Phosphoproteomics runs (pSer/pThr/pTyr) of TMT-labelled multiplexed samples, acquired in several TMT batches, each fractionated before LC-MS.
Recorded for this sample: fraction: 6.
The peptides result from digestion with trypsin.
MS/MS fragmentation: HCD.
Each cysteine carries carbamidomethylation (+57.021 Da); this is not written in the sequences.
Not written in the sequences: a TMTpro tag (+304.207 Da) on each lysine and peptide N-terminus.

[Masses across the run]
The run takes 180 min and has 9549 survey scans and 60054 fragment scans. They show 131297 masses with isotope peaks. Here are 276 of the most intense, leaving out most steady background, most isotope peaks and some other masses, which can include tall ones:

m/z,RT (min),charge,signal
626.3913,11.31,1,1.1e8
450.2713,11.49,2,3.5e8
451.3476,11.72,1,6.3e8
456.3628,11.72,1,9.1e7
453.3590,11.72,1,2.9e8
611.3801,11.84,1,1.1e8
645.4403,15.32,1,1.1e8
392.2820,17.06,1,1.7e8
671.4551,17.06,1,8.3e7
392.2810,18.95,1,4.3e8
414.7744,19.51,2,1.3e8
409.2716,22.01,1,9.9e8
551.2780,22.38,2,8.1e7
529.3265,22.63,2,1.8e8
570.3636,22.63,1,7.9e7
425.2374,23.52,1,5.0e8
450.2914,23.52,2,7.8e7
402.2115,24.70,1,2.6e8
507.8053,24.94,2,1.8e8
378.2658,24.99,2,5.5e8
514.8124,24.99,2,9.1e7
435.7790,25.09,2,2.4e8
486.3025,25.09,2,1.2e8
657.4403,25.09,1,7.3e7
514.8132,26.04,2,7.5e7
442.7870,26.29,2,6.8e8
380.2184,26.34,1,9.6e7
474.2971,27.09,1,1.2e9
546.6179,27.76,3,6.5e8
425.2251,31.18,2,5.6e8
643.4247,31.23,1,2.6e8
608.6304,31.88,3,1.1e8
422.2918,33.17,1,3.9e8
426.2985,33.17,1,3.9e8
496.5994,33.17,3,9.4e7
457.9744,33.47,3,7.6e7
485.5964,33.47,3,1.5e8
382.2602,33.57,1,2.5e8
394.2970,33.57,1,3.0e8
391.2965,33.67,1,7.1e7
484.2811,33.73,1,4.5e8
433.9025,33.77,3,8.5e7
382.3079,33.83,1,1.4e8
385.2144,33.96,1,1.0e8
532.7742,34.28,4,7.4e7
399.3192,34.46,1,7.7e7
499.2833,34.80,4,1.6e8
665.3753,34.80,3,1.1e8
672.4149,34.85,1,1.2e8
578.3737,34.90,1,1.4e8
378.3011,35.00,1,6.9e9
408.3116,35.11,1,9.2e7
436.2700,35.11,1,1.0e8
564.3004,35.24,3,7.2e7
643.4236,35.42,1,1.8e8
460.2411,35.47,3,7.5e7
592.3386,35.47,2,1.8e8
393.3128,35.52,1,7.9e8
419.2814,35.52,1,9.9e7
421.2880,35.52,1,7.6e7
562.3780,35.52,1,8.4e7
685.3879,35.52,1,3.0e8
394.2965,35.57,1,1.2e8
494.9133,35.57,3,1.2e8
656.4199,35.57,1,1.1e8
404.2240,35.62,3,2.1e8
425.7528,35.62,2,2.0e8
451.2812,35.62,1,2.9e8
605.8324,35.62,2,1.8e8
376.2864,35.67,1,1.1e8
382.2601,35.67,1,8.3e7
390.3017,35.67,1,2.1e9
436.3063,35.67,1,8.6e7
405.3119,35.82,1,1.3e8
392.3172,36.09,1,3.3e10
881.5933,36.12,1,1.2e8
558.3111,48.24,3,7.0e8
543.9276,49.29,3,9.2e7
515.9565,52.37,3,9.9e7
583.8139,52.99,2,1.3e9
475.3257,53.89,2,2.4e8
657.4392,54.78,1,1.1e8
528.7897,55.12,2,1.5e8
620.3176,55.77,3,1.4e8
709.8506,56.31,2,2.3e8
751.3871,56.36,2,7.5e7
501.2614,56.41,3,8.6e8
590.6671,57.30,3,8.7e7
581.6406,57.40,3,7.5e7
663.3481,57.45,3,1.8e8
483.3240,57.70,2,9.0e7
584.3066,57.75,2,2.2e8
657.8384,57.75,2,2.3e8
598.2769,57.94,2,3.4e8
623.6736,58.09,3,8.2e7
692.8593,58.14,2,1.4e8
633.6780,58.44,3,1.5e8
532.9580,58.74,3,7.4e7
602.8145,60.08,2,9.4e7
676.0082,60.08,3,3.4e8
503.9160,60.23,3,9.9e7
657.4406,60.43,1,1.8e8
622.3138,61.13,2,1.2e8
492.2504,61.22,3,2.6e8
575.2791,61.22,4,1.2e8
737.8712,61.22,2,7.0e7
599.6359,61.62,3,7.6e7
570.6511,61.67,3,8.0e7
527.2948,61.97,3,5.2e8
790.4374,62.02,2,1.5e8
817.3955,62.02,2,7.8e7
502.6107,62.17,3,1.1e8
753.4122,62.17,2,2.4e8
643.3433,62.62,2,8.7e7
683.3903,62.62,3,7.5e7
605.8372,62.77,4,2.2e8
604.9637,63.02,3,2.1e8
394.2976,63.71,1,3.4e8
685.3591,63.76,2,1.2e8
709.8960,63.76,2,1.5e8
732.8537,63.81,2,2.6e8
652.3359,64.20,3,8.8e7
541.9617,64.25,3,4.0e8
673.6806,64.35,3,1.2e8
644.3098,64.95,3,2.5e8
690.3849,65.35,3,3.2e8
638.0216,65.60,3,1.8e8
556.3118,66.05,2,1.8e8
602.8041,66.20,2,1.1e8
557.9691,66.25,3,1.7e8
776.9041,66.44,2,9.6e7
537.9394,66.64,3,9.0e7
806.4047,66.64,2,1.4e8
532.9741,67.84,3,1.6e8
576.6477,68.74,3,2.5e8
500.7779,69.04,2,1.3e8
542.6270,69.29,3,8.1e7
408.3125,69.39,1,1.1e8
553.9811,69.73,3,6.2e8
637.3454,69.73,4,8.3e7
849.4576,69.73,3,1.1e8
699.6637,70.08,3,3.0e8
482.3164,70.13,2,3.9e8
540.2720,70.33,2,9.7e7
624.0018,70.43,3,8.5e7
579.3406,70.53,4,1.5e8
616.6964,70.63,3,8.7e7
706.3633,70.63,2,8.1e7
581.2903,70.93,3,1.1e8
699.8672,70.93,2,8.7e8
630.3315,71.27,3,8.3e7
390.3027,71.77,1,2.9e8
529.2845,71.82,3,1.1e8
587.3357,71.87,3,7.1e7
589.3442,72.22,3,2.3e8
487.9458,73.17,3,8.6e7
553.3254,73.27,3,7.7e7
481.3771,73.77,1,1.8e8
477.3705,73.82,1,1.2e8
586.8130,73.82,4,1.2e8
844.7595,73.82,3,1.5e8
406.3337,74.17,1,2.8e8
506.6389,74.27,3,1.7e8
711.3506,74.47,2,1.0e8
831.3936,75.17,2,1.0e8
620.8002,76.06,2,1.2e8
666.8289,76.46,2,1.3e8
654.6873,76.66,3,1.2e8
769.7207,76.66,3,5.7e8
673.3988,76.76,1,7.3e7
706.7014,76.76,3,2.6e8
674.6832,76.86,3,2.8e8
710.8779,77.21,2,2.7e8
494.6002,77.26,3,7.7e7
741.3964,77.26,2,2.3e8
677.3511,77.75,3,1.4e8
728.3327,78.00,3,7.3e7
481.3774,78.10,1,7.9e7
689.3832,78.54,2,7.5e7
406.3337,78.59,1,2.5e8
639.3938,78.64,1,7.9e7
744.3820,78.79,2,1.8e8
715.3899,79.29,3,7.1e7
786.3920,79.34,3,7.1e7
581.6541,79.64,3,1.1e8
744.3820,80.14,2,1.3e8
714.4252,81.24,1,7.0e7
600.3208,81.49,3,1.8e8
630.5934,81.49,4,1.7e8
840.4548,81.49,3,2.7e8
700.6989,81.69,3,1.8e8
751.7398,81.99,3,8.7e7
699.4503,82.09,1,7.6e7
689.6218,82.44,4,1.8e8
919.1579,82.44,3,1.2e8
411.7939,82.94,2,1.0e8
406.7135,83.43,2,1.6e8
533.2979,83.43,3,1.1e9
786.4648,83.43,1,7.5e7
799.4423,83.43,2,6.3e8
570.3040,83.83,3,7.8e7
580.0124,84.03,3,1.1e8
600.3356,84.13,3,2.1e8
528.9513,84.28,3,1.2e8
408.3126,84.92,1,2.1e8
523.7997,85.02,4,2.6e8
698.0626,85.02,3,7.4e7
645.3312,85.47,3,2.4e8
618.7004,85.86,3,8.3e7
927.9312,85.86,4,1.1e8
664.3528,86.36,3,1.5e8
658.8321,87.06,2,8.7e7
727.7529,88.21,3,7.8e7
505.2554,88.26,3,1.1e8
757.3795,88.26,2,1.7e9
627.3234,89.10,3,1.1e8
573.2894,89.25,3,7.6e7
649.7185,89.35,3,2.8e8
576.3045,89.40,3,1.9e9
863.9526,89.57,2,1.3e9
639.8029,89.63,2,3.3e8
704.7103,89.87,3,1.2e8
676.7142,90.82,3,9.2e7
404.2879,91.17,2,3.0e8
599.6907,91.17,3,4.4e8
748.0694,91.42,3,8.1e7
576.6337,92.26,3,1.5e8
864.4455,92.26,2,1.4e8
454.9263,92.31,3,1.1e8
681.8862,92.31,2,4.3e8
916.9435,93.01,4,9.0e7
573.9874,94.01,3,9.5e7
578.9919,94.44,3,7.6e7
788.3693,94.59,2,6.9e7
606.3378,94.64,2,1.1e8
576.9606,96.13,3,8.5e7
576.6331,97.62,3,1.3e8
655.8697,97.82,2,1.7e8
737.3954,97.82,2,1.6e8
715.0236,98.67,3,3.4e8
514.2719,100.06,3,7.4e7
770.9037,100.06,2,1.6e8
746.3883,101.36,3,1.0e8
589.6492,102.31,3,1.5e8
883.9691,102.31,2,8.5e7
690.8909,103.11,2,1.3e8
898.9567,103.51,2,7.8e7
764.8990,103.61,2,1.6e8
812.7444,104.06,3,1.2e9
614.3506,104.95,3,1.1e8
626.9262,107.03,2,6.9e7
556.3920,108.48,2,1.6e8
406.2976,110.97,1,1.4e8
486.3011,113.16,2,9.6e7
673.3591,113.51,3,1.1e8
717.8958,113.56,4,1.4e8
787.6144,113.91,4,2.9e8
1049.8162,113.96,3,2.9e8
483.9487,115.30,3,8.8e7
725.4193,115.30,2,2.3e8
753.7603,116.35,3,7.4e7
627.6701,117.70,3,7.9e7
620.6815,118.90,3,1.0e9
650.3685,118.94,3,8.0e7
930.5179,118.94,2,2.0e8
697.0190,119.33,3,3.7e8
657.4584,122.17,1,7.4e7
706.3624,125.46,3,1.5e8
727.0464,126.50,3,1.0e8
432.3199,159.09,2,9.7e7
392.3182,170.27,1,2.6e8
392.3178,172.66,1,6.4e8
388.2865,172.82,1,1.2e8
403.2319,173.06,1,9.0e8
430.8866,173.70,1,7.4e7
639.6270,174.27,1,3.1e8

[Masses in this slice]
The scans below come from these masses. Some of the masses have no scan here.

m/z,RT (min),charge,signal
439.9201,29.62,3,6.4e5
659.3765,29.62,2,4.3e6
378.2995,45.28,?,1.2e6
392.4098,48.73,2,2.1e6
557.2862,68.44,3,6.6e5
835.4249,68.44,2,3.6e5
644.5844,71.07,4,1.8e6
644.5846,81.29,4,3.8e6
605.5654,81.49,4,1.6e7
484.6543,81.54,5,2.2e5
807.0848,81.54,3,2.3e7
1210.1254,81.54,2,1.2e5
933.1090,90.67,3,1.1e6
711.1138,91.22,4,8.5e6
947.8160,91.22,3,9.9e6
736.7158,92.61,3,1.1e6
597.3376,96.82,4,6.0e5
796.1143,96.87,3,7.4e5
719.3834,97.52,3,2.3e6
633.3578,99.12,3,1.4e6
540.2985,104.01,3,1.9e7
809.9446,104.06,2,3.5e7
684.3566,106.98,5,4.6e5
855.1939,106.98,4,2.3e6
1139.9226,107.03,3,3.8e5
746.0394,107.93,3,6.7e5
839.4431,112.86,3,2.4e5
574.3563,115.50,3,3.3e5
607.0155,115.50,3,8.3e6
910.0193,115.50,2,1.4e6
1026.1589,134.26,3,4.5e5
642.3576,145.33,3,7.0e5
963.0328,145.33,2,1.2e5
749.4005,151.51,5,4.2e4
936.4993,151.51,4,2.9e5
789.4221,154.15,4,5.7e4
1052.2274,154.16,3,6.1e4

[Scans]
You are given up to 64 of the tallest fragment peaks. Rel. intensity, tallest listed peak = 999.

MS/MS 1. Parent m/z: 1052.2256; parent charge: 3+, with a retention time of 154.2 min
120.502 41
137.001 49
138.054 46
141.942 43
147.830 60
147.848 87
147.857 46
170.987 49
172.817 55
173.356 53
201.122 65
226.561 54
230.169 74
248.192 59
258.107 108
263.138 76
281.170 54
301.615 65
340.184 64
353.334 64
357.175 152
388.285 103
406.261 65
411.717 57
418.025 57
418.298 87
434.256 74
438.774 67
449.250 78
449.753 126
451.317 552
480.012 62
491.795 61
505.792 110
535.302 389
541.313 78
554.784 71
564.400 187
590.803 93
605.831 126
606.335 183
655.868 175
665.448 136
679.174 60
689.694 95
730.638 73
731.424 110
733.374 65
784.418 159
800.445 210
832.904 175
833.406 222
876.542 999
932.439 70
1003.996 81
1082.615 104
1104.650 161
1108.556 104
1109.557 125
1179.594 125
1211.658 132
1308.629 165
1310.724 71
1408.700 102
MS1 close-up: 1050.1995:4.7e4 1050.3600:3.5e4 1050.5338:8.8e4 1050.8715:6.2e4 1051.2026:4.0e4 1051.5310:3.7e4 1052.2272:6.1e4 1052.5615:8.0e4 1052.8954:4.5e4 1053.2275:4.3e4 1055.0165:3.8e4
Best candidate: TEPVS(+79.97)PLAEVQEVSTVEVPNTLK
Posterior probability: 99%
Matched peaks: y1 451.317, y2 564.400, y3 665.448, y5 876.542, y5++ 438.774, y7 1104.650, b1 406.261, b2 535.302, b4 731.424, b7 1108.556, b8 1179.594, b9 1308.629, b5-H3PO4 800.445, internal-TV 201.122, internal-QE 258.107, internal-EVQ 357.175, b7 isotope 1109.557

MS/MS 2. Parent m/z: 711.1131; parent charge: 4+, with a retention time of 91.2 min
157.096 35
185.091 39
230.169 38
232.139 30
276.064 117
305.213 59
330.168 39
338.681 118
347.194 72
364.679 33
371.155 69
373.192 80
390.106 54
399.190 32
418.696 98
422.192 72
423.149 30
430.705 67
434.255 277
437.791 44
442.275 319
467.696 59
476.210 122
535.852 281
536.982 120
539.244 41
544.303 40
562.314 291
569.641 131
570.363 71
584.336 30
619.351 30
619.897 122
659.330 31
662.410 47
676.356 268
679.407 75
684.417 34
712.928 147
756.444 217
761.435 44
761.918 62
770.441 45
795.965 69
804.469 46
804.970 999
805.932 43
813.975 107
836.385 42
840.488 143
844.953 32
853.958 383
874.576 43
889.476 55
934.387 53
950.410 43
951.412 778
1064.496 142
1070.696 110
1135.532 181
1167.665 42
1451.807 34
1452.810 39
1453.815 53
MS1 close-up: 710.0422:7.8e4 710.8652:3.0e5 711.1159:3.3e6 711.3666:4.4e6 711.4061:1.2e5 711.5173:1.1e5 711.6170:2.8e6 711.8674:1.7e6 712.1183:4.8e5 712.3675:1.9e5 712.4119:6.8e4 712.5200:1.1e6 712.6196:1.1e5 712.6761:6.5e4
Best candidate: EQNCDLAPSGEVS(+79.97)PVKPLGR
Posterior probability: 99%
Matched peaks: y2 232.139, y4 442.275, y5 874.576, y5++ 437.791, y7 1070.696, y7++ 535.852, y8++ 619.351, y11++ 761.918, y13++ 853.958, y13+++ 569.641, y14++ 889.476, b1 434.255, b2 562.314, b3 676.356, b4 836.385, b5 951.412, b6 1064.496, b7 1135.532, y8-H3PO4++ 570.363, y9-H3PO4++ 619.897, y10-H3PO4++ 684.417, y11-H3PO4++ 712.928, y12-H3PO4++ 756.444, y13-H3PO4++ 804.970, y13-H2O++ 844.953, y14-H3PO4++ 840.488, b2-H2O 544.303, b3-NH3 659.330, b5-NH3 934.387, internal-PS-CO 157.096, internal-PS 185.091, internal-CD 276.064, internal-PSGE 371.155, internal-NCD 390.106, tag ion 305.213

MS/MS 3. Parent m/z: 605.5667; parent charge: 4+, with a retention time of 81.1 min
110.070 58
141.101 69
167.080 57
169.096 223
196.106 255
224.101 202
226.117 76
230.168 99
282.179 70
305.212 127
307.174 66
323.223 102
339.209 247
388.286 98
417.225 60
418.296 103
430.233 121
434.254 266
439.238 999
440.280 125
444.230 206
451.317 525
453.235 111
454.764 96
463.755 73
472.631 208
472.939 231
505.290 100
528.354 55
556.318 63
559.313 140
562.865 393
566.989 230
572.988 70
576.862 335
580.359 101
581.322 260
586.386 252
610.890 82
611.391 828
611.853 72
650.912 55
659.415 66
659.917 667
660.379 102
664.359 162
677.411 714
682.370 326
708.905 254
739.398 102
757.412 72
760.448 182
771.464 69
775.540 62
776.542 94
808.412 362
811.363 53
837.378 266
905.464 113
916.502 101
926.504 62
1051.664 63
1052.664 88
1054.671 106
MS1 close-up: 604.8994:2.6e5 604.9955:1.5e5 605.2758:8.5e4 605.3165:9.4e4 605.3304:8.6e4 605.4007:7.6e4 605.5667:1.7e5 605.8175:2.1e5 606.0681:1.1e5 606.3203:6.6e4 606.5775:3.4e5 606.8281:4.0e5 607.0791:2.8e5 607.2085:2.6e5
Best candidate: EFTGS(+79.97)PPPS(+79.97)ATKK
Posterior probability: 95%
Matched peaks: y1 451.317, y4++ 528.354, y5++ 611.853, y6++ 660.379, y7++ 708.905, y7+++ 472.939, y8+++ 505.290, b1 434.254, b2 581.322, b3 682.370, y5-H3PO4++ 562.865, y6-H3PO4++ 611.391, y7-H3PO4++ 659.917, b3-H2O 664.359, b5-H3PO4 808.412, b6-H3PO4 905.464, tag ion 305.212

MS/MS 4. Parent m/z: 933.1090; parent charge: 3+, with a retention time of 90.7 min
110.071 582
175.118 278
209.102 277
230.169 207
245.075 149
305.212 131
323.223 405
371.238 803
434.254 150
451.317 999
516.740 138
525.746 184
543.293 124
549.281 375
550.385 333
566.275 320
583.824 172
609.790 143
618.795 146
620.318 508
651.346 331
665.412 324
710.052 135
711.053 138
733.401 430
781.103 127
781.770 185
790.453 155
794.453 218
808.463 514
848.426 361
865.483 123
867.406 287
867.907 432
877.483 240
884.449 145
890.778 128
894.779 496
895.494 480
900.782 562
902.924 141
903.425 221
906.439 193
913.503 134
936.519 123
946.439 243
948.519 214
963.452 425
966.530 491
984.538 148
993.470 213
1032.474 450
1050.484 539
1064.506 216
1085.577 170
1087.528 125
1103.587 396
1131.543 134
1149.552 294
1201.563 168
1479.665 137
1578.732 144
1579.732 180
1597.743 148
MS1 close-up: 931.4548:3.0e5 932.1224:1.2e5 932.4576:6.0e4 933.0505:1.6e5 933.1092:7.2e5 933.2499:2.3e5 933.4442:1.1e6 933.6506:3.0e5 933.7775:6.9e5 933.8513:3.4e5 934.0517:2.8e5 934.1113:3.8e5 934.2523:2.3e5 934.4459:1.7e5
Best candidate: EDALDDSVSSSSVHASPLASS(+79.97)PVR
Posterior probability: 80%
Lower-ranked matches: EDALDDSVSSSSVHASPLAS(+79.97)SPVR, 15%
The site of the modification is ambiguous.
Matched peaks for the leading candidate: y1 175.118, y3 371.238, y8 906.439, y9 993.470, y10 1064.506, y11 1201.563, b1 434.254, b2 549.281, b3 620.318, b4 733.401, b5 848.426, b6 963.452, b7 1050.484, b8 1149.552, b14++ 867.406, b15++ 902.924, b16++ 946.439, y8-H3PO4 808.463, y9-H3PO4 895.494, y10-H3PO4 966.530, y11-H3PO4 1103.587, b7-H2O 1032.474, b8-H2O 1131.543, b12-H2O 1479.665, b13-H2O 1578.732, internal-HA 209.102, imm. H 110.071, tag ion 305.212, b14++ isotope 867.907, b15++ isotope 903.425, b13-H2O isotope 1579.732

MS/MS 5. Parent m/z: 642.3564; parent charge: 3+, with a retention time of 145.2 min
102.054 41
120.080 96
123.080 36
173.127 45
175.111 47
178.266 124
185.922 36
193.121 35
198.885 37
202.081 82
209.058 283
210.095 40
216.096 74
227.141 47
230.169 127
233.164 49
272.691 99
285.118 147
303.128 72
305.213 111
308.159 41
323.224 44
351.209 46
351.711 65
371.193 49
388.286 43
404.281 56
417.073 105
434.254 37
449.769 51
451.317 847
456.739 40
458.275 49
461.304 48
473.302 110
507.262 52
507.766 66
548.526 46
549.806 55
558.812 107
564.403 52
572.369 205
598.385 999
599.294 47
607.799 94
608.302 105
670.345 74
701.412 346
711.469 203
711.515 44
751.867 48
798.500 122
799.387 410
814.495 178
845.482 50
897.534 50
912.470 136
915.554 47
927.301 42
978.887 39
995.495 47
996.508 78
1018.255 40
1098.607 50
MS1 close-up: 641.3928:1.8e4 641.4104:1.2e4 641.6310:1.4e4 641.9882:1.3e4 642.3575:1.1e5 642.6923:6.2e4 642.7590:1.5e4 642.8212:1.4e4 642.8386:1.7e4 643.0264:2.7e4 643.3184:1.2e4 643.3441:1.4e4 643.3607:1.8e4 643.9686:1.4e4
Best candidate: VS(+79.97)VELTNSLFK
Posterior probability: 99%
Matched peaks: y1 451.317, y2 598.385, y3 711.469, y4 798.500, b1 404.281, b3 670.345, b4 799.387, b5 912.470, b2-H3PO4 473.302, b3-H3PO4 572.369, b4-H3PO4 701.412, b5-H3PO4 814.495, internal-NS 202.081, internal-TN 216.096, internal-TNS-H2O 285.118, internal-TNS 303.128, imm. E 102.054, imm. F 120.080, tag ion 305.213

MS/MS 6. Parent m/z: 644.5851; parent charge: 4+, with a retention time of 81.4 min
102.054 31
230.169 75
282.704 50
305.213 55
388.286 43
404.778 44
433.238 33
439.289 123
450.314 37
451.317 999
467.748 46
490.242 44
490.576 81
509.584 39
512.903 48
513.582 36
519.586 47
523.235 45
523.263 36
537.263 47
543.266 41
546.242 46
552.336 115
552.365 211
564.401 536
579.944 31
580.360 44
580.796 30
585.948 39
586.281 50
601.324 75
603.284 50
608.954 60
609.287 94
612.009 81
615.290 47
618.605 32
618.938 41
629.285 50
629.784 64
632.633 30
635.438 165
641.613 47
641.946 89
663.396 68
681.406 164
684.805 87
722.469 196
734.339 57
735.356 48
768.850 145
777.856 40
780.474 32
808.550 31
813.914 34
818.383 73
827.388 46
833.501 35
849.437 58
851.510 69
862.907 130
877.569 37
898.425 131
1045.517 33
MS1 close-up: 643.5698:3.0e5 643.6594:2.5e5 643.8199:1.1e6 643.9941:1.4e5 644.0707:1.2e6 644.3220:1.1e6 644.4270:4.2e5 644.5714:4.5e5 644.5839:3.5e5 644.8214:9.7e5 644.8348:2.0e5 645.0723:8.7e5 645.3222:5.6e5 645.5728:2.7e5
Best candidate: SEDRPSS(+79.97)PQVSVAAVETK
Posterior probability: 75%
Lower-ranked matches: SEDRPS(+79.97)SPQVSVAAVETK, 15%; S(+79.97)EDRPSSPQVSVAAVETK, 5%
The site of the modification is ambiguous.
Matched peaks for the leading candidate: y1 451.317, y2 552.365, y3 681.406, y4 780.474, y5 851.510, b9++ 684.805, b10++ 734.339, b11++ 777.856, b12++ 827.388, b13++ 862.907, b14++ 898.425, y3-H2O 663.396, y5-H2O 833.501, b7-H3PO4 1045.517, b7-H3PO4++ 523.263, b11-H2O++ 768.850, b12-H2O++ 818.383, b13-H3PO4++ 813.914, b14-H3PO4++ 849.437, imm. E 102.054, tag ion 305.213

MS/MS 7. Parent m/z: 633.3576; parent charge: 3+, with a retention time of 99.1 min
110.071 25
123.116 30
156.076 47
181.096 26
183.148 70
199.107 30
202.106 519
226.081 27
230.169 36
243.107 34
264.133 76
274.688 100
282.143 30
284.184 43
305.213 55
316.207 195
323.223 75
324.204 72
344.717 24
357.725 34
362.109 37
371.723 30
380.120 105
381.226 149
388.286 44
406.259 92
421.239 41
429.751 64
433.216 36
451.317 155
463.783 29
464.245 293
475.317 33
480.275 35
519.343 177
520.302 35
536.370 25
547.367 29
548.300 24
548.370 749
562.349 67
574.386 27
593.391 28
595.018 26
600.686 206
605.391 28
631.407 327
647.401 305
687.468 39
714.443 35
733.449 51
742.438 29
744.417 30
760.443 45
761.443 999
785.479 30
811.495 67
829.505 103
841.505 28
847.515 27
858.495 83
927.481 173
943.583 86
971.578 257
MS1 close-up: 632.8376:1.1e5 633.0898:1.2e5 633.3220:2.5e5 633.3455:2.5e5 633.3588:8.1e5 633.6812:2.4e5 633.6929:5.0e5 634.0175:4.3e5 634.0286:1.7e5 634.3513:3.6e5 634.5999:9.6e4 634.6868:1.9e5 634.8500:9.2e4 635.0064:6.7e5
Best candidate: TLQNPLPTT(+79.97)PK
Posterior probability: 99%
Matched peaks: y1 451.317, y2 548.370, y2++ 274.688, y5 927.481, y5++ 464.245, b1 406.259, b2 519.343, b3 647.401, b4 761.443, b5 858.495, b6 971.578, y3-H3PO4 631.407, y3-H3PO4++ 316.207, y5-H3PO4 829.505, b4-NH3 744.417, a4 733.449, a6 943.583, internal-PT-H2O 181.096, internal-PT 199.107, internal-QN 243.107, internal-PTT(+79.97)-H2O 362.109, internal-PTT(+79.97) 380.120, tag ion 305.213

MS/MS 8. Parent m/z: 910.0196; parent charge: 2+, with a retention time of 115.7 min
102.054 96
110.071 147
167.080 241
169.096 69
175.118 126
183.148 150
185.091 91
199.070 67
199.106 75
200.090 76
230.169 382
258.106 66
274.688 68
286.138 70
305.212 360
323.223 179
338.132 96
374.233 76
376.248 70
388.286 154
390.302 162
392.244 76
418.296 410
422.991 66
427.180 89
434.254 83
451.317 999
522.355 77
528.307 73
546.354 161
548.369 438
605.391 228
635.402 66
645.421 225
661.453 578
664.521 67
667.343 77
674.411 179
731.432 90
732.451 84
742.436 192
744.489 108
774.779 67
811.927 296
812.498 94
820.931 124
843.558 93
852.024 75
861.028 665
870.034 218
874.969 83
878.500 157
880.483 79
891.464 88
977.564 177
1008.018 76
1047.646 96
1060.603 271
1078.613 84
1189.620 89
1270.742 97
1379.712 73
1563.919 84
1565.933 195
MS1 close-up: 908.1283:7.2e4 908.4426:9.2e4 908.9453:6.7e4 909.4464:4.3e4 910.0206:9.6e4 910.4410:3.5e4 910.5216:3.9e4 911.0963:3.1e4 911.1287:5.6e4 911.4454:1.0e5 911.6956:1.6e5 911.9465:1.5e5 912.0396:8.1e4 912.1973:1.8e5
Best candidate: LQQGFVT(+79.97)PLK
Posterior probability: 99%
Matched peaks: y1 451.317, y3 661.453, b1 418.296, b2 546.354, b3 674.411, b4 731.432, b5 878.500, b6 977.564, y4-H3PO4 744.489, y5-H3PO4 843.558, y7-H3PO4 1047.646, b7-H3PO4 1060.603, b9-H3PO4 1270.742, a1 390.302, precursor-H3PO4++ 861.028, tag ion 305.212

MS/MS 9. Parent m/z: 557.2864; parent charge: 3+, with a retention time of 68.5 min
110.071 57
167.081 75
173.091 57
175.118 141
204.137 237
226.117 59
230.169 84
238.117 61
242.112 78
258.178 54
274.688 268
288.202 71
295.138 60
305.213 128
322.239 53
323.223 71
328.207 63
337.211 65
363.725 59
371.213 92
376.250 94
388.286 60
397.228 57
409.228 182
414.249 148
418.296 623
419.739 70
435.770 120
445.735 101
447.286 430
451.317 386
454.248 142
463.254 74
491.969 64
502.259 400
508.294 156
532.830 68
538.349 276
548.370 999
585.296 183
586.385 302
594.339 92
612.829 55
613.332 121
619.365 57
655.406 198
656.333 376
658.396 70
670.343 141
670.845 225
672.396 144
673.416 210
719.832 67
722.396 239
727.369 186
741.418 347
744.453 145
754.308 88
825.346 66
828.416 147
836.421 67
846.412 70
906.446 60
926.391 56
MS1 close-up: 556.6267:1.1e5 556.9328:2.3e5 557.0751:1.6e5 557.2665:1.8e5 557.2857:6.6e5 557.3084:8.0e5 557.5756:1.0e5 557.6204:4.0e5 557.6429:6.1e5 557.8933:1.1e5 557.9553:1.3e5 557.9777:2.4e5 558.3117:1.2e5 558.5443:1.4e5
Best candidate: LPASATAAT(+79.97)PTER
Posterior probability: 98%
Matched peaks: y1 175.118, y4 502.259, y6 754.308, y7 825.346, y8 926.391, b1 418.296, b3 586.385, b4 673.416, b5 744.453, y5-H3PO4 585.296, y6-H3PO4 656.333, y7-H3PO4 727.369, y8-H3PO4 828.416, b4-H2O 655.406, tag ion 305.213

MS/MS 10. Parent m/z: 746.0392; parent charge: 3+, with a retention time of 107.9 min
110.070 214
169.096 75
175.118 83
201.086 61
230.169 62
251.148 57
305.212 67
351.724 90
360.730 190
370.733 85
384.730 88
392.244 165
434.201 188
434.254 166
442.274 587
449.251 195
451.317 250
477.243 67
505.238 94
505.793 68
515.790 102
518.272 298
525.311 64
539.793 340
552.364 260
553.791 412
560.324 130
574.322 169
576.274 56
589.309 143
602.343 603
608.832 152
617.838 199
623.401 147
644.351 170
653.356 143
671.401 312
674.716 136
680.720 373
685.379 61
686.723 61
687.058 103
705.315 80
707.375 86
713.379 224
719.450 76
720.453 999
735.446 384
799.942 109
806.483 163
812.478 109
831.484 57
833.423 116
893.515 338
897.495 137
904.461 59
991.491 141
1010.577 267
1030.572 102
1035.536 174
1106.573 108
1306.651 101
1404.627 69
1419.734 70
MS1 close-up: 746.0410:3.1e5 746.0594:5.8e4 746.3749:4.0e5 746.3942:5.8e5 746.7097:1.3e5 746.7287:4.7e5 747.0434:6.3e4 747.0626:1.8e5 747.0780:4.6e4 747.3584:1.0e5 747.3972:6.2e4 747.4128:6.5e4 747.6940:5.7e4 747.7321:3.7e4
Best candidate: SPIS(+79.97)PELHSAPLT(+79.97)PVAR
Posterior probability: 95%
Matched peaks: y1 175.118, y4 442.274, y7 833.423, y8 904.461, y9 991.491, b1 392.244, y5-H3PO4 525.311, y7-H3PO4 735.446, y8-H3PO4 806.483, y9-H3PO4 893.515, y10-H3PO4 1030.572, y10-H3PO4++ 515.790, y13-H3PO4++ 685.379, b4-H3PO4 671.401, b6-H3PO4 897.495, b7-H3PO4 1010.577, b8-H3PO4++ 574.322, b9-H3PO4++ 617.838, b10-H3PO4++ 653.356, precursor-H3PO4+++ 713.379, internal-PELH 477.243, imm. H 110.070, tag ion 305.212

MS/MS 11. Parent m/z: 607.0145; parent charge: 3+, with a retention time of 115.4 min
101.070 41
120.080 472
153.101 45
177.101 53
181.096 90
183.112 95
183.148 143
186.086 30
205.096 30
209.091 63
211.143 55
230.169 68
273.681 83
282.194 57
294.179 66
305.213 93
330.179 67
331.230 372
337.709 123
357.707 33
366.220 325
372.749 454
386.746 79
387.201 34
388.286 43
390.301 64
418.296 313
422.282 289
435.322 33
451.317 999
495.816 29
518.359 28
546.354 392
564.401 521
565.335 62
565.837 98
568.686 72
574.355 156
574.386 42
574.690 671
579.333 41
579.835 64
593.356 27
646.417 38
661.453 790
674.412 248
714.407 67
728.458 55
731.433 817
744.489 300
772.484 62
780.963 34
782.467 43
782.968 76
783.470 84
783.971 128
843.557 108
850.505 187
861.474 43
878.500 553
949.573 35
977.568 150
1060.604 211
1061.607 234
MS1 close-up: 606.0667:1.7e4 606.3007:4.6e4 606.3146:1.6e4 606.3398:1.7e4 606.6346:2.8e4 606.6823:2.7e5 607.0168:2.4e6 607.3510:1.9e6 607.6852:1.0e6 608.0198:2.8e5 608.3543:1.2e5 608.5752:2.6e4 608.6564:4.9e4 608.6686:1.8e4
Same neutral mass as scan 8, at another charge and at about the same time. The peaks in common include scan 8's b1, b2, b3, b4, b5, b6, y1 and y3.
Best candidate: LQQGFVT(+79.97)PLK
Posterior probability: 99%
Matched peaks: y1 451.317, y2 564.401, y3 661.453, y3++ 331.230, b1 418.296, b2 546.354, b3 674.412, b4 731.433, b5 878.500, b6 977.568, y4-H3PO4 744.489, y4-H3PO4++ 372.749, y5-H3PO4 843.557, y5-H3PO4++ 422.282, y6-H3PO4++ 495.816, b4-NH3 714.407, b5-NH3 861.474, b7-H3PO4 1060.604, a1 390.301, a2 518.359, a3 646.417, a5 850.505, a6 949.573, precursor-H3PO4+++ 574.355, internal-GF-CO 177.101, internal-PL-CO 183.148, internal-QG 186.086, internal-GF 205.096, internal-PL 211.143, imm. Q 101.070, imm. F 120.080, tag ion 305.213, b7-H3PO4 isotope 1061.607

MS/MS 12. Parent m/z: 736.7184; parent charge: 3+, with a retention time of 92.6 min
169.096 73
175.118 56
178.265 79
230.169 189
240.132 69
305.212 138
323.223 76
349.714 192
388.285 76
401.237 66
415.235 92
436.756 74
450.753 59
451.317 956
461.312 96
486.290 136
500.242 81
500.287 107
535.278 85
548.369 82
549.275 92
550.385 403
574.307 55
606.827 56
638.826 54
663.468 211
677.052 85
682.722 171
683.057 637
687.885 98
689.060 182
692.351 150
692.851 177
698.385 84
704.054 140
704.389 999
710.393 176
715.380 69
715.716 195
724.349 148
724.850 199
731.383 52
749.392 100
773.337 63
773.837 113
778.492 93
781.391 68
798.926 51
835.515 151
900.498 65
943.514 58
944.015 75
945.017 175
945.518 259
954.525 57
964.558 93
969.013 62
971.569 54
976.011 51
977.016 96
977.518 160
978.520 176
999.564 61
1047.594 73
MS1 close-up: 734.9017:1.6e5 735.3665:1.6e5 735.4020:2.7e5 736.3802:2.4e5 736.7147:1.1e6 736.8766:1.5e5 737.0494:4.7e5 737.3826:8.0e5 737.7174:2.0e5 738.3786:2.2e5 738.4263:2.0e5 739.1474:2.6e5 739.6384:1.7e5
Best candidate: RPAS(+79.97)MAVM(+15.99)EGDLVK
Posterior probability: 98%
Matched peaks: y1 451.317, y2 550.385, y3 663.468, y4 778.492, y5 835.515, y6 964.558, b1 461.312, b7++ 549.275, b11++ 773.337, y7-CH4SO 1047.594, b4-H3PO4++ 349.714, b5-H3PO4++ 415.235, b6-H3PO4 900.498, b6-H3PO4++ 450.753, b7-H3PO4 999.564, b7-H3PO4++ 500.287, b11-H3PO4++ 724.349, precursor-H3PO4+++ 704.054, precursor-CH4SO+++ 715.380, tag ion 305.212, b11-H3PO4++ isotope 724.850, b11++ isotope 773.837

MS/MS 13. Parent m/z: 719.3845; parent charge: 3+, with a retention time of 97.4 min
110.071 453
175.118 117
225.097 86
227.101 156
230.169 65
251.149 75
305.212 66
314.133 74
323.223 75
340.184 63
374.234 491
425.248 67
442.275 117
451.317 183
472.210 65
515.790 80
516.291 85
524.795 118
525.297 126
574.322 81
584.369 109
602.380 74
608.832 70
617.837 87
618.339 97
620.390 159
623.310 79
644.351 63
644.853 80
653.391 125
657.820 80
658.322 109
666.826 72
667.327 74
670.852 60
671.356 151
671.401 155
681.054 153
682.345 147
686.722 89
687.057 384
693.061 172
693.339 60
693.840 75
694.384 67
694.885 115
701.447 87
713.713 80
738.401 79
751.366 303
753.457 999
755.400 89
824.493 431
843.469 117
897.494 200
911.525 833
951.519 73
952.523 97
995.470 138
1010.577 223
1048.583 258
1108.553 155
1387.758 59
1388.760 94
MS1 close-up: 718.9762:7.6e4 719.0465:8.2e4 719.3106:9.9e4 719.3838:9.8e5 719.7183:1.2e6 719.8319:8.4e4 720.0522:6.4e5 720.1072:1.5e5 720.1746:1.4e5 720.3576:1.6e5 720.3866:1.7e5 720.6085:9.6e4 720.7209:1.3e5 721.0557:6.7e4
Relative to scan 10, the neutral mass is about 79.96 Da lighter. Shared peaks include scan 10's y1 and y4. Shifted by that mass: scan 10's y7 to 753.457, y8 to 824.493, y9 to 911.525.
Best candidate: S(+79.97)PISPELHSAPLTPVAR
Posterior probability: 99%
Matched peaks: y1 175.118, y4 442.275, y7 753.457, y8 824.493, y9 911.525, y10 1048.583, y10++ 524.795, y13 1387.758, y13++ 694.384, b1 472.210, b3 682.345, b6 995.470, b7 1108.553, b8++ 623.310, b9++ 666.826, y4-NH3 425.248, y10-H2O++ 515.790, b3-H3PO4 584.369, b4-H3PO4 671.401, b4-H2O 751.366, b6-H3PO4 897.494, b7-H3PO4 1010.577, b8-H3PO4++ 574.322, b9-H3PO4++ 617.837, b9-H2O++ 657.820, b10-H2O++ 693.339, precursor-H3PO4+++ 686.722, precursor-NH3+++ 713.713, internal-HS 225.097, internal-PE 227.101, internal-LH 251.149, internal-SPE 314.133, internal-PEL 340.184, imm. H 110.071, tag ion 305.212, y10-H2O++ isotope 516.291, y10++ isotope 525.297, b9-H3PO4++ isotope 618.339, b9-H2O++ isotope 658.322, b9++ isotope 667.327, b10-H2O++ isotope 693.840, y13 isotope 1388.760

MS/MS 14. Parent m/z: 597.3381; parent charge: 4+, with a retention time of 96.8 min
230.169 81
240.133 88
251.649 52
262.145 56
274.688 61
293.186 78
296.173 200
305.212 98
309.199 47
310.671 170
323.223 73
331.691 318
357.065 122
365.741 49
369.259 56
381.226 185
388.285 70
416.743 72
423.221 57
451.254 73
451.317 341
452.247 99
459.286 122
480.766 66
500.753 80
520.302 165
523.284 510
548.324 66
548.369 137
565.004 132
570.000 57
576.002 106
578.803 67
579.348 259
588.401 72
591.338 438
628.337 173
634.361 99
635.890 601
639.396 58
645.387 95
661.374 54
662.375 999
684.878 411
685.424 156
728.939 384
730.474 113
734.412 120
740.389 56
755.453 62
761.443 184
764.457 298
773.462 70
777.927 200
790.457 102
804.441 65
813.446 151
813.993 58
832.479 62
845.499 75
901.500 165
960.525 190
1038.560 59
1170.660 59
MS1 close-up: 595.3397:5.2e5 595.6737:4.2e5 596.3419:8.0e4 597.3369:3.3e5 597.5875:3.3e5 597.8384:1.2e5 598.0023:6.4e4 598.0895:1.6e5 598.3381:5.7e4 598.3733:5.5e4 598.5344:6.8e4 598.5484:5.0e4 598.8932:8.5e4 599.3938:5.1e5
Best candidate: SQAAVASVIVRPPS(+79.97)STK
Posterior probability: 85%
Lower-ranked matches: SQAAVASVIVRPPSST(+79.97)K, 5%; SQAAVASVIVRPPSS(+79.97)TK, 5%
The site of the modification is ambiguous.
Matched peaks for the leading candidate: y1 451.317, y3 639.396, y6++ 500.753, y7++ 578.803, y8++ 628.337, y9++ 684.878, y10++ 734.412, y11++ 777.927, y12++ 813.446, b2 520.302, b3 591.338, b4 662.375, b5 761.443, b6 832.479, y8-H3PO4++ 579.348, y9-H3PO4++ 635.890, y10-H3PO4++ 685.424, y11-H3PO4++ 728.939, y12-H3PO4++ 764.457, y12-H2O++ 804.441, y13-H3PO4++ 813.993, b7-H2O 901.500, internal-IVR 369.259, tag ion 305.212

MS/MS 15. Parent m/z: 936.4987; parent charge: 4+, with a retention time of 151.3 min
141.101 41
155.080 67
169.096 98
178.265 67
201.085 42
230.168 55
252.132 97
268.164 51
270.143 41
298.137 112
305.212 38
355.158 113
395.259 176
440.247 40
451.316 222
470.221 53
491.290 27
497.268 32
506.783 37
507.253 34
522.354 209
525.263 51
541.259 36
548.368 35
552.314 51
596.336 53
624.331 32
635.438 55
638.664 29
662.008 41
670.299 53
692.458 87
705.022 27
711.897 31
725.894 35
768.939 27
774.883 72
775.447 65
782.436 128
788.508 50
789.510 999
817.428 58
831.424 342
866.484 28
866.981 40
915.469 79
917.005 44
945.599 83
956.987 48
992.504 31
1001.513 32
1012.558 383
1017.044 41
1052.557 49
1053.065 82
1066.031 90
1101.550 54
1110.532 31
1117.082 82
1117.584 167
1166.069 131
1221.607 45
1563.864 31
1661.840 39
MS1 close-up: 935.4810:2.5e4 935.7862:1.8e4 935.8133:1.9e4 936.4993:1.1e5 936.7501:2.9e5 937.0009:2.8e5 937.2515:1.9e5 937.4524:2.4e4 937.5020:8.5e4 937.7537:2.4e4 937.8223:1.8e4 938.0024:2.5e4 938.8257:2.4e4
Best candidate: WQRPAS(+79.97)PPPFLPATAEAEPAEGLGVPGLAK
Posterior probability: 95%
Matched peaks: y1 451.316, y2 522.354, y3 635.438, y4 692.458, y5 789.510, y5++ 395.259, y7 945.599, b1 491.290, b3 775.447, b6 1110.532, b10++ 774.883, b11 1661.840, b11++ 831.424, b13++ 915.469, b15++ 1001.513, b16++ 1066.031, b17++ 1101.550, b18++ 1166.069, b6-H3PO4 1012.558, b6-H3PO4++ 506.783, b10-H3PO4++ 725.894, b11-H3PO4 1563.864, b11-H3PO4++ 782.436, b13-H3PO4++ 866.484, b14-H3PO4++ 917.005, b14-H2O++ 956.987, b15-H2O++ 992.504, b16-H3PO4++ 1017.044, b17-H3PO4++ 1052.557, b18-H3PO4++ 1117.082, internal-PA-CO 141.101, internal-PG 155.080, internal-PA 169.096, internal-AE 201.085, internal-PAT-H2O 252.132, internal-PGL 268.164, internal-PAT 270.143, internal-AEP 298.137, internal-PAEG 355.158, internal-PATAE 470.221, internal-PAEGLG 525.263, internal-PATAEA 541.259, internal-PPPFL 552.314, tag ion 305.212, b13-H3PO4++ isotope 866.981, b17-H3PO4++ isotope 1053.065, b18-H3PO4++ isotope 1117.584

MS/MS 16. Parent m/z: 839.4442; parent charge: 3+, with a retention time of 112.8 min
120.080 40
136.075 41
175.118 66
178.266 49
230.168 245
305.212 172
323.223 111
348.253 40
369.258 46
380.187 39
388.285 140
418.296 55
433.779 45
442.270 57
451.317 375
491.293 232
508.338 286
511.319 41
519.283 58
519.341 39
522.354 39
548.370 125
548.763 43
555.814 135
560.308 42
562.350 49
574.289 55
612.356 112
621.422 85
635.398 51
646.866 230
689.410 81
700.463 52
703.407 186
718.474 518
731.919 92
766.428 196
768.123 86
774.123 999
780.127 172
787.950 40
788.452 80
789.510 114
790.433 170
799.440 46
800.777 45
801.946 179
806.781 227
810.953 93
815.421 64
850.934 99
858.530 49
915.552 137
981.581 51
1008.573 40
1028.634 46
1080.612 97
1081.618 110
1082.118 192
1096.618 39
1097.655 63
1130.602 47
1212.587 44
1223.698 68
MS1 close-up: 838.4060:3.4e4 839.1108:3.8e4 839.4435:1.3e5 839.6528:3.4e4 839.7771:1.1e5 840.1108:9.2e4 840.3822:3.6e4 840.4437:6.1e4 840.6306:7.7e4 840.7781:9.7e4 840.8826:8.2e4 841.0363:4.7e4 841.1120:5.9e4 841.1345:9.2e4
Best candidate: KEDELS(+79.97)IGS(+79.97)APLGK
Posterior probability: 99%
Matched peaks: y1 451.317, y2 508.338, y3 621.422, y4 718.474, y5 789.510, b1++ 369.258, b2++ 433.779, b3 981.581, b3++ 491.293, b4++ 555.814, b5 1223.698, b5++ 612.356, y4-H2O 700.463, y6-H3PO4 858.530, y7-H3PO4 915.552, y8-H3PO4 1028.634, b6-H3PO4++ 646.866, b7-H3PO4++ 703.407, b8-H3PO4++ 731.919, b9-H3PO4++ 815.421, b10-H3PO4++ 850.934, precursor-H3PO4+++ 806.781, tag ion 305.212

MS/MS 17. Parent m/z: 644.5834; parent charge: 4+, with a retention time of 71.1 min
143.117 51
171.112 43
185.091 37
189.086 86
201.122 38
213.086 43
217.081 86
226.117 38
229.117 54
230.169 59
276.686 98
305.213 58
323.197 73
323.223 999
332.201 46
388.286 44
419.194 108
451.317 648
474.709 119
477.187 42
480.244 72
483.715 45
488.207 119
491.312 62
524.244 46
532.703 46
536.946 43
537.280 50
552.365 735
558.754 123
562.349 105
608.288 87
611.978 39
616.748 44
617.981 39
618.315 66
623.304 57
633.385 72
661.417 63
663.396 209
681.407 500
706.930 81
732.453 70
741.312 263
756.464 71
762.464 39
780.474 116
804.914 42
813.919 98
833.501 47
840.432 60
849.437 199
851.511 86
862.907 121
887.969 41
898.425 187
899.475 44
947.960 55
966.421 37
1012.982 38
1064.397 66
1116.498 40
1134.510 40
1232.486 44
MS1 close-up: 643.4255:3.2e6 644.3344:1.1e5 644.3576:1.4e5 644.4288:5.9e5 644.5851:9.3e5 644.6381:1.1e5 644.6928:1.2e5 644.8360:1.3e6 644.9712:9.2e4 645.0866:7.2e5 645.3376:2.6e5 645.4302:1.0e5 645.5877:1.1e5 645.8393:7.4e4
Best candidate: SEDRPSS(+79.97)PQVSVAAVETK
Posterior probability: 55%
Lower-ranked matches: SEDRPSSPQVS(+79.97)VAAVETK, 15%; SEDRPS(+79.97)SPQVSVAAVETK, 10%; S(+79.97)EDRPSSPQVSVAAVETK, 5%
The site of the modification is ambiguous.
Matched peaks for the leading candidate: y1 451.317, y2 552.365, y2++ 276.686, y3 681.407, y4 780.474, y5 851.511, b13++ 862.907, b14++ 898.425, b15++ 947.960, y3-H2O 663.396, y3-H2O++ 332.201, y4-H2O 762.464, y5-H2O 833.501, b6-NH3++ 480.244, b13-H3PO4++ 813.919, b14-H3PO4++ 849.437, internal-VA-CO 143.117, internal-VA 171.112, internal-PS 185.091, internal-VE-CO 201.122, internal-PQ 226.117, internal-VE 229.117, tag ion 305.213

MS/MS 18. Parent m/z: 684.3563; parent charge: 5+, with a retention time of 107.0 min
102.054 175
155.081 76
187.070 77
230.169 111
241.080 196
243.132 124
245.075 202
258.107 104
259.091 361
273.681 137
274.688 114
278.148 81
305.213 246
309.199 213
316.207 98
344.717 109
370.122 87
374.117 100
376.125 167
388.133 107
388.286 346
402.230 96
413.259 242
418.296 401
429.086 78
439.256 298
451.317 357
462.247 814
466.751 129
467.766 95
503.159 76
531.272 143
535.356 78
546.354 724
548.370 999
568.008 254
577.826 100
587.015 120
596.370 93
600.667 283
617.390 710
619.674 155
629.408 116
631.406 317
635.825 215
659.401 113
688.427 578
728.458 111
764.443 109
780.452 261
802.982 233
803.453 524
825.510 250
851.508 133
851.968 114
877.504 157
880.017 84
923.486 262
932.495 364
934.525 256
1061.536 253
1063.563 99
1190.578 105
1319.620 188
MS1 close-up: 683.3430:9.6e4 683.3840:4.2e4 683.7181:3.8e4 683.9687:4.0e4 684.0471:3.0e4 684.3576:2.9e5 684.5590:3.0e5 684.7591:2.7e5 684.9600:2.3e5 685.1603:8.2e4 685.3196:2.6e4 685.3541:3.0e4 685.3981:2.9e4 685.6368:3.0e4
Best candidate: LQAADEEEELEGPPSYKPPT(+79.97)PK
Posterior probability: 99%
Matched peaks: y1 451.317, y2 548.370, y2++ 274.688, y5 923.486, y5++ 462.247, y9++ 851.968, y10+++ 600.667, y11+++ 619.674, b1 418.296, b2 546.354, b3 617.390, b4 688.427, b5 803.453, b6 932.495, b7 1061.536, b8 1190.578, b9 1319.620, y3-H3PO4 631.406, y3-H3PO4++ 316.207, y4-H3PO4 728.458, y5-H3PO4 825.510, y5-H3PO4++ 413.259, y6-H3PO4++ 629.408, y9-H3PO4++ 802.982, y10-H3PO4++ 851.508, y11-H3PO4++ 880.017, internal-GP 155.081, internal-AD 187.070, internal-EE-H2O 241.080, internal-EL 243.132, internal-DE 245.075, internal-AAD 258.107, internal-EE 259.091, internal-EEE-H2O 370.122, internal-DEE 374.117, internal-PPT(+79.97) 376.125, internal-EEE 388.133, internal-DEEE 503.159, internal-YK 596.370, internal-PSYK 780.452, internal-PPSYK 877.504, imm. E 102.054, tag ion 305.213

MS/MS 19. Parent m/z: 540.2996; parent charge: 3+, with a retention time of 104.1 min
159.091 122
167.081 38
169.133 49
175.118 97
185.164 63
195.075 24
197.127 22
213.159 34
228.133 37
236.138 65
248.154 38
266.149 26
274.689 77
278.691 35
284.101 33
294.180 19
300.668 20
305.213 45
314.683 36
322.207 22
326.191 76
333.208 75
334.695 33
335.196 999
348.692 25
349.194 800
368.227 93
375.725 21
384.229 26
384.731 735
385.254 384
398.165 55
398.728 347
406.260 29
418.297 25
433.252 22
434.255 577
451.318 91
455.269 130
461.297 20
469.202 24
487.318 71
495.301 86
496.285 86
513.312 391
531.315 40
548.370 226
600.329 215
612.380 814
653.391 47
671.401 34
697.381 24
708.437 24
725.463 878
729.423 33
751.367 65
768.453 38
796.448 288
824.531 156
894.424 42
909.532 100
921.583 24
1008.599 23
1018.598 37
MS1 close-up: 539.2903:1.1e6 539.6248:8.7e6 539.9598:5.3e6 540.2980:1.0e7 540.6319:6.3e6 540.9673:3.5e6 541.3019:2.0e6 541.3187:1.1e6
Best candidate: EPS(+79.97)PVLVQPLR
Posterior probability: 99%
Matched peaks: y1 175.118, y3 385.254, y4 513.312, y5 612.380, y6 725.463, y7 824.531, y8 921.583, y8++ 461.297, b1 434.255, b5 894.424, y3-NH3 368.227, y4-H2O 495.301, y4-NH3 496.285, y6-NH3 708.437, b3-H3PO4 600.329, b4-H3PO4 697.381, b5-H3PO4 796.448, b6-H3PO4 909.532, b7-H3PO4 1008.599, a1 406.260, internal-PV-CO 169.133, internal-VL-CO 185.164, internal-PV 197.127, internal-VL 213.159, internal-VQ 228.133, tag ion 305.213

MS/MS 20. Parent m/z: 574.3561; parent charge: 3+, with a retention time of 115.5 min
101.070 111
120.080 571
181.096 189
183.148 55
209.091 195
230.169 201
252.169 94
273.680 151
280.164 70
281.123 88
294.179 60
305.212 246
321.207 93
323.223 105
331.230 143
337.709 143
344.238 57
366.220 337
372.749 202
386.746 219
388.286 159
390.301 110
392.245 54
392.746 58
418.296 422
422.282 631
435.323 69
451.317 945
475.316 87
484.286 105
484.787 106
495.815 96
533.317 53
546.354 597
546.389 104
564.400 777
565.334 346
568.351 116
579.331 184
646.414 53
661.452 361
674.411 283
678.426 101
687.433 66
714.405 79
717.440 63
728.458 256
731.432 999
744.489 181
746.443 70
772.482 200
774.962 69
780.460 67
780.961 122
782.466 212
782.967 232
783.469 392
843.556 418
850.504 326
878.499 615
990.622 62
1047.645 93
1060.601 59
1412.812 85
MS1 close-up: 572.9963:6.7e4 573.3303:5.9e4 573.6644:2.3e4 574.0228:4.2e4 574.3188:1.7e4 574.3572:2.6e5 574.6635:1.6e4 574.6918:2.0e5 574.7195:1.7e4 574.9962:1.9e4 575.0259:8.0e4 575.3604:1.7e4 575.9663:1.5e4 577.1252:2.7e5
Relative to scan 11, the neutral mass is about 97.98 Da lighter. The peaks in common include that scan's b2, b3, b4, b5, y1, y2, y3 and y3++.
Best candidate: LQQGFVT(-18.01)PLK
Posterior probability: 90%
Matched peaks: y1 451.317, y2 564.400, y3 661.452, y3++ 331.230, y4 744.489, y4++ 372.749, y5 843.556, y5++ 422.282, y6 990.622, y6++ 495.815, y7 1047.645, b1 418.296, b2 546.354, b3 674.411, b4 731.432, b5 878.499, b7 1060.601, y2-H2O 546.389, b4-NH3 714.405, a1 390.301, a3 646.414, a5 850.504, precursor-H2O+++ 568.351, internal-T(-18.01)P 181.096, internal-VT(-18.01)P 280.164, internal-T(-18.01)PL 294.179, imm. Q 101.070, imm. F 120.080, tag ion 305.212

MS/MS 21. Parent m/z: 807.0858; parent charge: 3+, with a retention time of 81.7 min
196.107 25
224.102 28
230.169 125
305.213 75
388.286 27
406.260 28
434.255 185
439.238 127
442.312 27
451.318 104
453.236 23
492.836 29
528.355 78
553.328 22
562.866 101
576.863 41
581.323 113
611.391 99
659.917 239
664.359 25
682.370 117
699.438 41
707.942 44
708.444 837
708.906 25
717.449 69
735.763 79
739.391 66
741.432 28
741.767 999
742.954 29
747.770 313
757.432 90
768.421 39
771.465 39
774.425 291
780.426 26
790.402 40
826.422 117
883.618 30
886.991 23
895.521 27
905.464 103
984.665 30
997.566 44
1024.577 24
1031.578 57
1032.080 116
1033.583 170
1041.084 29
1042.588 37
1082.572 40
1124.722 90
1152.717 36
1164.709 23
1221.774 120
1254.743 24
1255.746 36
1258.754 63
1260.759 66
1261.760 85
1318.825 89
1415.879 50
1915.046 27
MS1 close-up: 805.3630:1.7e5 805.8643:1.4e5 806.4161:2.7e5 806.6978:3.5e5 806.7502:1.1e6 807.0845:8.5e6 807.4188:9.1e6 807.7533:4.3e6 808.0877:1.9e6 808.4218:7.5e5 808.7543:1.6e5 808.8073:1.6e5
Same neutral mass as scan 3, at another charge. Recurring here: that scan's b1, b2, b3, y1, y4++ and y7++.
Best candidate: EFTGS(+79.97)PPPS(+79.97)ATKK
Posterior probability: 99%
Matched peaks: y1 451.318, y2 883.618, y2++ 442.312, y3 984.665, y3++ 492.836, y4++ 528.355, y7++ 708.906, y8++ 757.432, b1 434.255, b2 581.323, b3 682.370, b4 739.391, y5-H3PO4 1124.722, y5-H3PO4++ 562.866, y6-H3PO4 1221.774, y6-H3PO4++ 611.391, y7-H3PO4 1318.825, y7-H3PO4++ 659.917, y8-H3PO4 1415.879, y8-H3PO4++ 708.444, b3-H2O 664.359, b6-H3PO4 905.464, a1 406.260, a2 553.328, precursor-H3PO4+++ 774.425, tag ion 305.213

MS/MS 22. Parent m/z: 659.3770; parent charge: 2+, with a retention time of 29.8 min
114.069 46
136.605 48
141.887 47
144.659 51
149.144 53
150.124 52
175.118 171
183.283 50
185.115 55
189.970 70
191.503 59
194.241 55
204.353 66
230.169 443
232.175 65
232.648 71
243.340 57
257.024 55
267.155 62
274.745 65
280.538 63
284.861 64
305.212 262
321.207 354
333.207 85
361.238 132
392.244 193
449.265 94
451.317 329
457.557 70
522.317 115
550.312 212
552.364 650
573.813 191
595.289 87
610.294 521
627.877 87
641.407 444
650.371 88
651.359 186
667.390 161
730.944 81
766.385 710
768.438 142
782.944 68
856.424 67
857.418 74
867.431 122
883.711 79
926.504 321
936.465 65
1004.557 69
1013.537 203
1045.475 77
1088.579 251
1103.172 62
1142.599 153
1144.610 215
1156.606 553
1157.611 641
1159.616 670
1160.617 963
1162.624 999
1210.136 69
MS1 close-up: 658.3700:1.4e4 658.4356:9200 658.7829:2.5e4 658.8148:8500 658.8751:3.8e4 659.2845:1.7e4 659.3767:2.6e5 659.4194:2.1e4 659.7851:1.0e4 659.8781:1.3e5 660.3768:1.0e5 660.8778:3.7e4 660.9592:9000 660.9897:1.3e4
Best candidate: SGTTDTK
Posterior probability: 99%
Matched peaks: y1 451.317, y2 552.364, y3 667.390, y4 768.438, y6 926.504, b1 392.244, b2 449.265, b3 550.312, b4 651.359, b5 766.385, b6 867.431, a3 522.317, precursor-H2O++ 650.371, tag ion 305.212

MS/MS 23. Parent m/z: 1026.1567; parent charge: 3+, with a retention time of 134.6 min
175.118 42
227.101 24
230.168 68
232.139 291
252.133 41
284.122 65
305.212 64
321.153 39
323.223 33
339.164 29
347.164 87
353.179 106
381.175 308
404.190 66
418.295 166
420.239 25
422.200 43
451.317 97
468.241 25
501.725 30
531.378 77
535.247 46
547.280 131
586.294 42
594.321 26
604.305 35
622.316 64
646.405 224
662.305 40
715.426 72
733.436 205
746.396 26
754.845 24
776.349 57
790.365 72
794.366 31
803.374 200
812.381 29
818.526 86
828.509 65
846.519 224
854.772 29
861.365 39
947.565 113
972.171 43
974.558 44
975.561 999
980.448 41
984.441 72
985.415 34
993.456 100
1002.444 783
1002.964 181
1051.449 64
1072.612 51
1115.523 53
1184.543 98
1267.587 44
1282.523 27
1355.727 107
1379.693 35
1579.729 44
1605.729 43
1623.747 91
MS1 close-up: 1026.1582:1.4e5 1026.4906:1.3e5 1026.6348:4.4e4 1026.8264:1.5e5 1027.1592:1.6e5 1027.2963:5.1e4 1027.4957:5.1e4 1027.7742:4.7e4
Best candidate: LLDSLEPPGEPGPSTS(+79.97)IPENDTVDGR
Posterior probability: 95%
Matched peaks: y1 175.118, y2 232.139, y3 347.164, y5 547.280, y6 662.305, y7 776.349, y9 1002.444, y9++ 501.725, y10 1115.523, y11 1282.523, y16++ 861.365, y20++ 1051.449, b1 418.295, b2 531.378, b3 646.405, b4 733.436, b5 846.519, b6 975.561, b7 1072.612, b10 1355.727, y9-NH3 985.415, y11-H3PO4 1184.543, y16-H3PO4 1623.747, y16-H3PO4++ 812.381, b4-H2O 715.426, b5-H2O 828.509, a5 818.526, a6 947.565, internal-EP 227.101, internal-PPG 252.133, internal-PGE 284.122, internal-PGPS 339.164, internal-EPPG 381.175, internal-PPGEPG 535.247, tag ion 305.212

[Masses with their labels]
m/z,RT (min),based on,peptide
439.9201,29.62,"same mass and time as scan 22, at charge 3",SGTTDTK
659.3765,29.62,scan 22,SGTTDTK
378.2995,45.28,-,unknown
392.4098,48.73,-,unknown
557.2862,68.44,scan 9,LPASATAAT(+79.97)PTER
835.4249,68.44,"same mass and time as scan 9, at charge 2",LPASATAAT(+79.97)PTER
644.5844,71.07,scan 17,SEDRPSS(+79.97)PQVSVAAVETK (site uncertain)
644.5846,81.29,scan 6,SEDRPSS(+79.97)PQVSVAAVETK (site uncertain)
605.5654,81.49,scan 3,EFTGS(+79.97)PPPS(+79.97)ATKK
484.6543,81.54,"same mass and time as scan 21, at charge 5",EFTGS(+79.97)PPPS(+79.97)ATKK
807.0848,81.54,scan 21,EFTGS(+79.97)PPPS(+79.97)ATKK
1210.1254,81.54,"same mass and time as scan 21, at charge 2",EFTGS(+79.97)PPPS(+79.97)ATKK
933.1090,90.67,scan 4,EDALDDSVSSSSVHASPLASS(+79.97)PVR (site uncertain)
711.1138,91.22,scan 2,EQNCDLAPSGEVS(+79.97)PVKPLGR
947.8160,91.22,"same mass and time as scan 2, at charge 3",EQNCDLAPSGEVS(+79.97)PVKPLGR
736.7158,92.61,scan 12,RPAS(+79.97)MAVM(+15.99)EGDLVK
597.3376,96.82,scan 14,SQAAVASVIVRPPS(+79.97)STK (site uncertain)
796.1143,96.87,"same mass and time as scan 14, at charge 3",SQAAVASVIVRPPS(+79.97)STK (site uncertain)
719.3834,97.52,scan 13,S(+79.97)PISPELHSAPLTPVAR
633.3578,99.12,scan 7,TLQNPLPTT(+79.97)PK
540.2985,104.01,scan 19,EPS(+79.97)PVLVQPLR
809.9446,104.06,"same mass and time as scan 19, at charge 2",EPS(+79.97)PVLVQPLR
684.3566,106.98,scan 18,LQAADEEEELEGPPSYKPPT(+79.97)PK
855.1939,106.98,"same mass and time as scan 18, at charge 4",LQAADEEEELEGPPSYKPPT(+79.97)PK
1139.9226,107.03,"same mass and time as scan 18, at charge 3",LQAADEEEELEGPPSYKPPT(+79.97)PK
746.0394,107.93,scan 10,SPIS(+79.97)PELHSAPLT(+79.97)PVAR
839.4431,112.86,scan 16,KEDELS(+79.97)IGS(+79.97)APLGK
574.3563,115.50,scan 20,LQQGFVT(-18.01)PLK
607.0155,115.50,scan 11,LQQGFVT(+79.97)PLK
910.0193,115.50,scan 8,LQQGFVT(+79.97)PLK
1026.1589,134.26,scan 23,LLDSLEPPGEPGPSTS(+79.97)IPENDTVDGR
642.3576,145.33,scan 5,VS(+79.97)VELTNSLFK
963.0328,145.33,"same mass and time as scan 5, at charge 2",VS(+79.97)VELTNSLFK
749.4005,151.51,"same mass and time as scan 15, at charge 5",WQRPAS(+79.97)PPPFLPATAEAEPAEGLGVPGLAK
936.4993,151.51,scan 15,WQRPAS(+79.97)PPPFLPATAEAEPAEGLGVPGLAK
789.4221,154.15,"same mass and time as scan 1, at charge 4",TEPVS(+79.97)PLAEVQEVSTVEVPNTLK
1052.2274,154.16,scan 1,TEPVS(+79.97)PLAEVQEVSTVEVPNTLK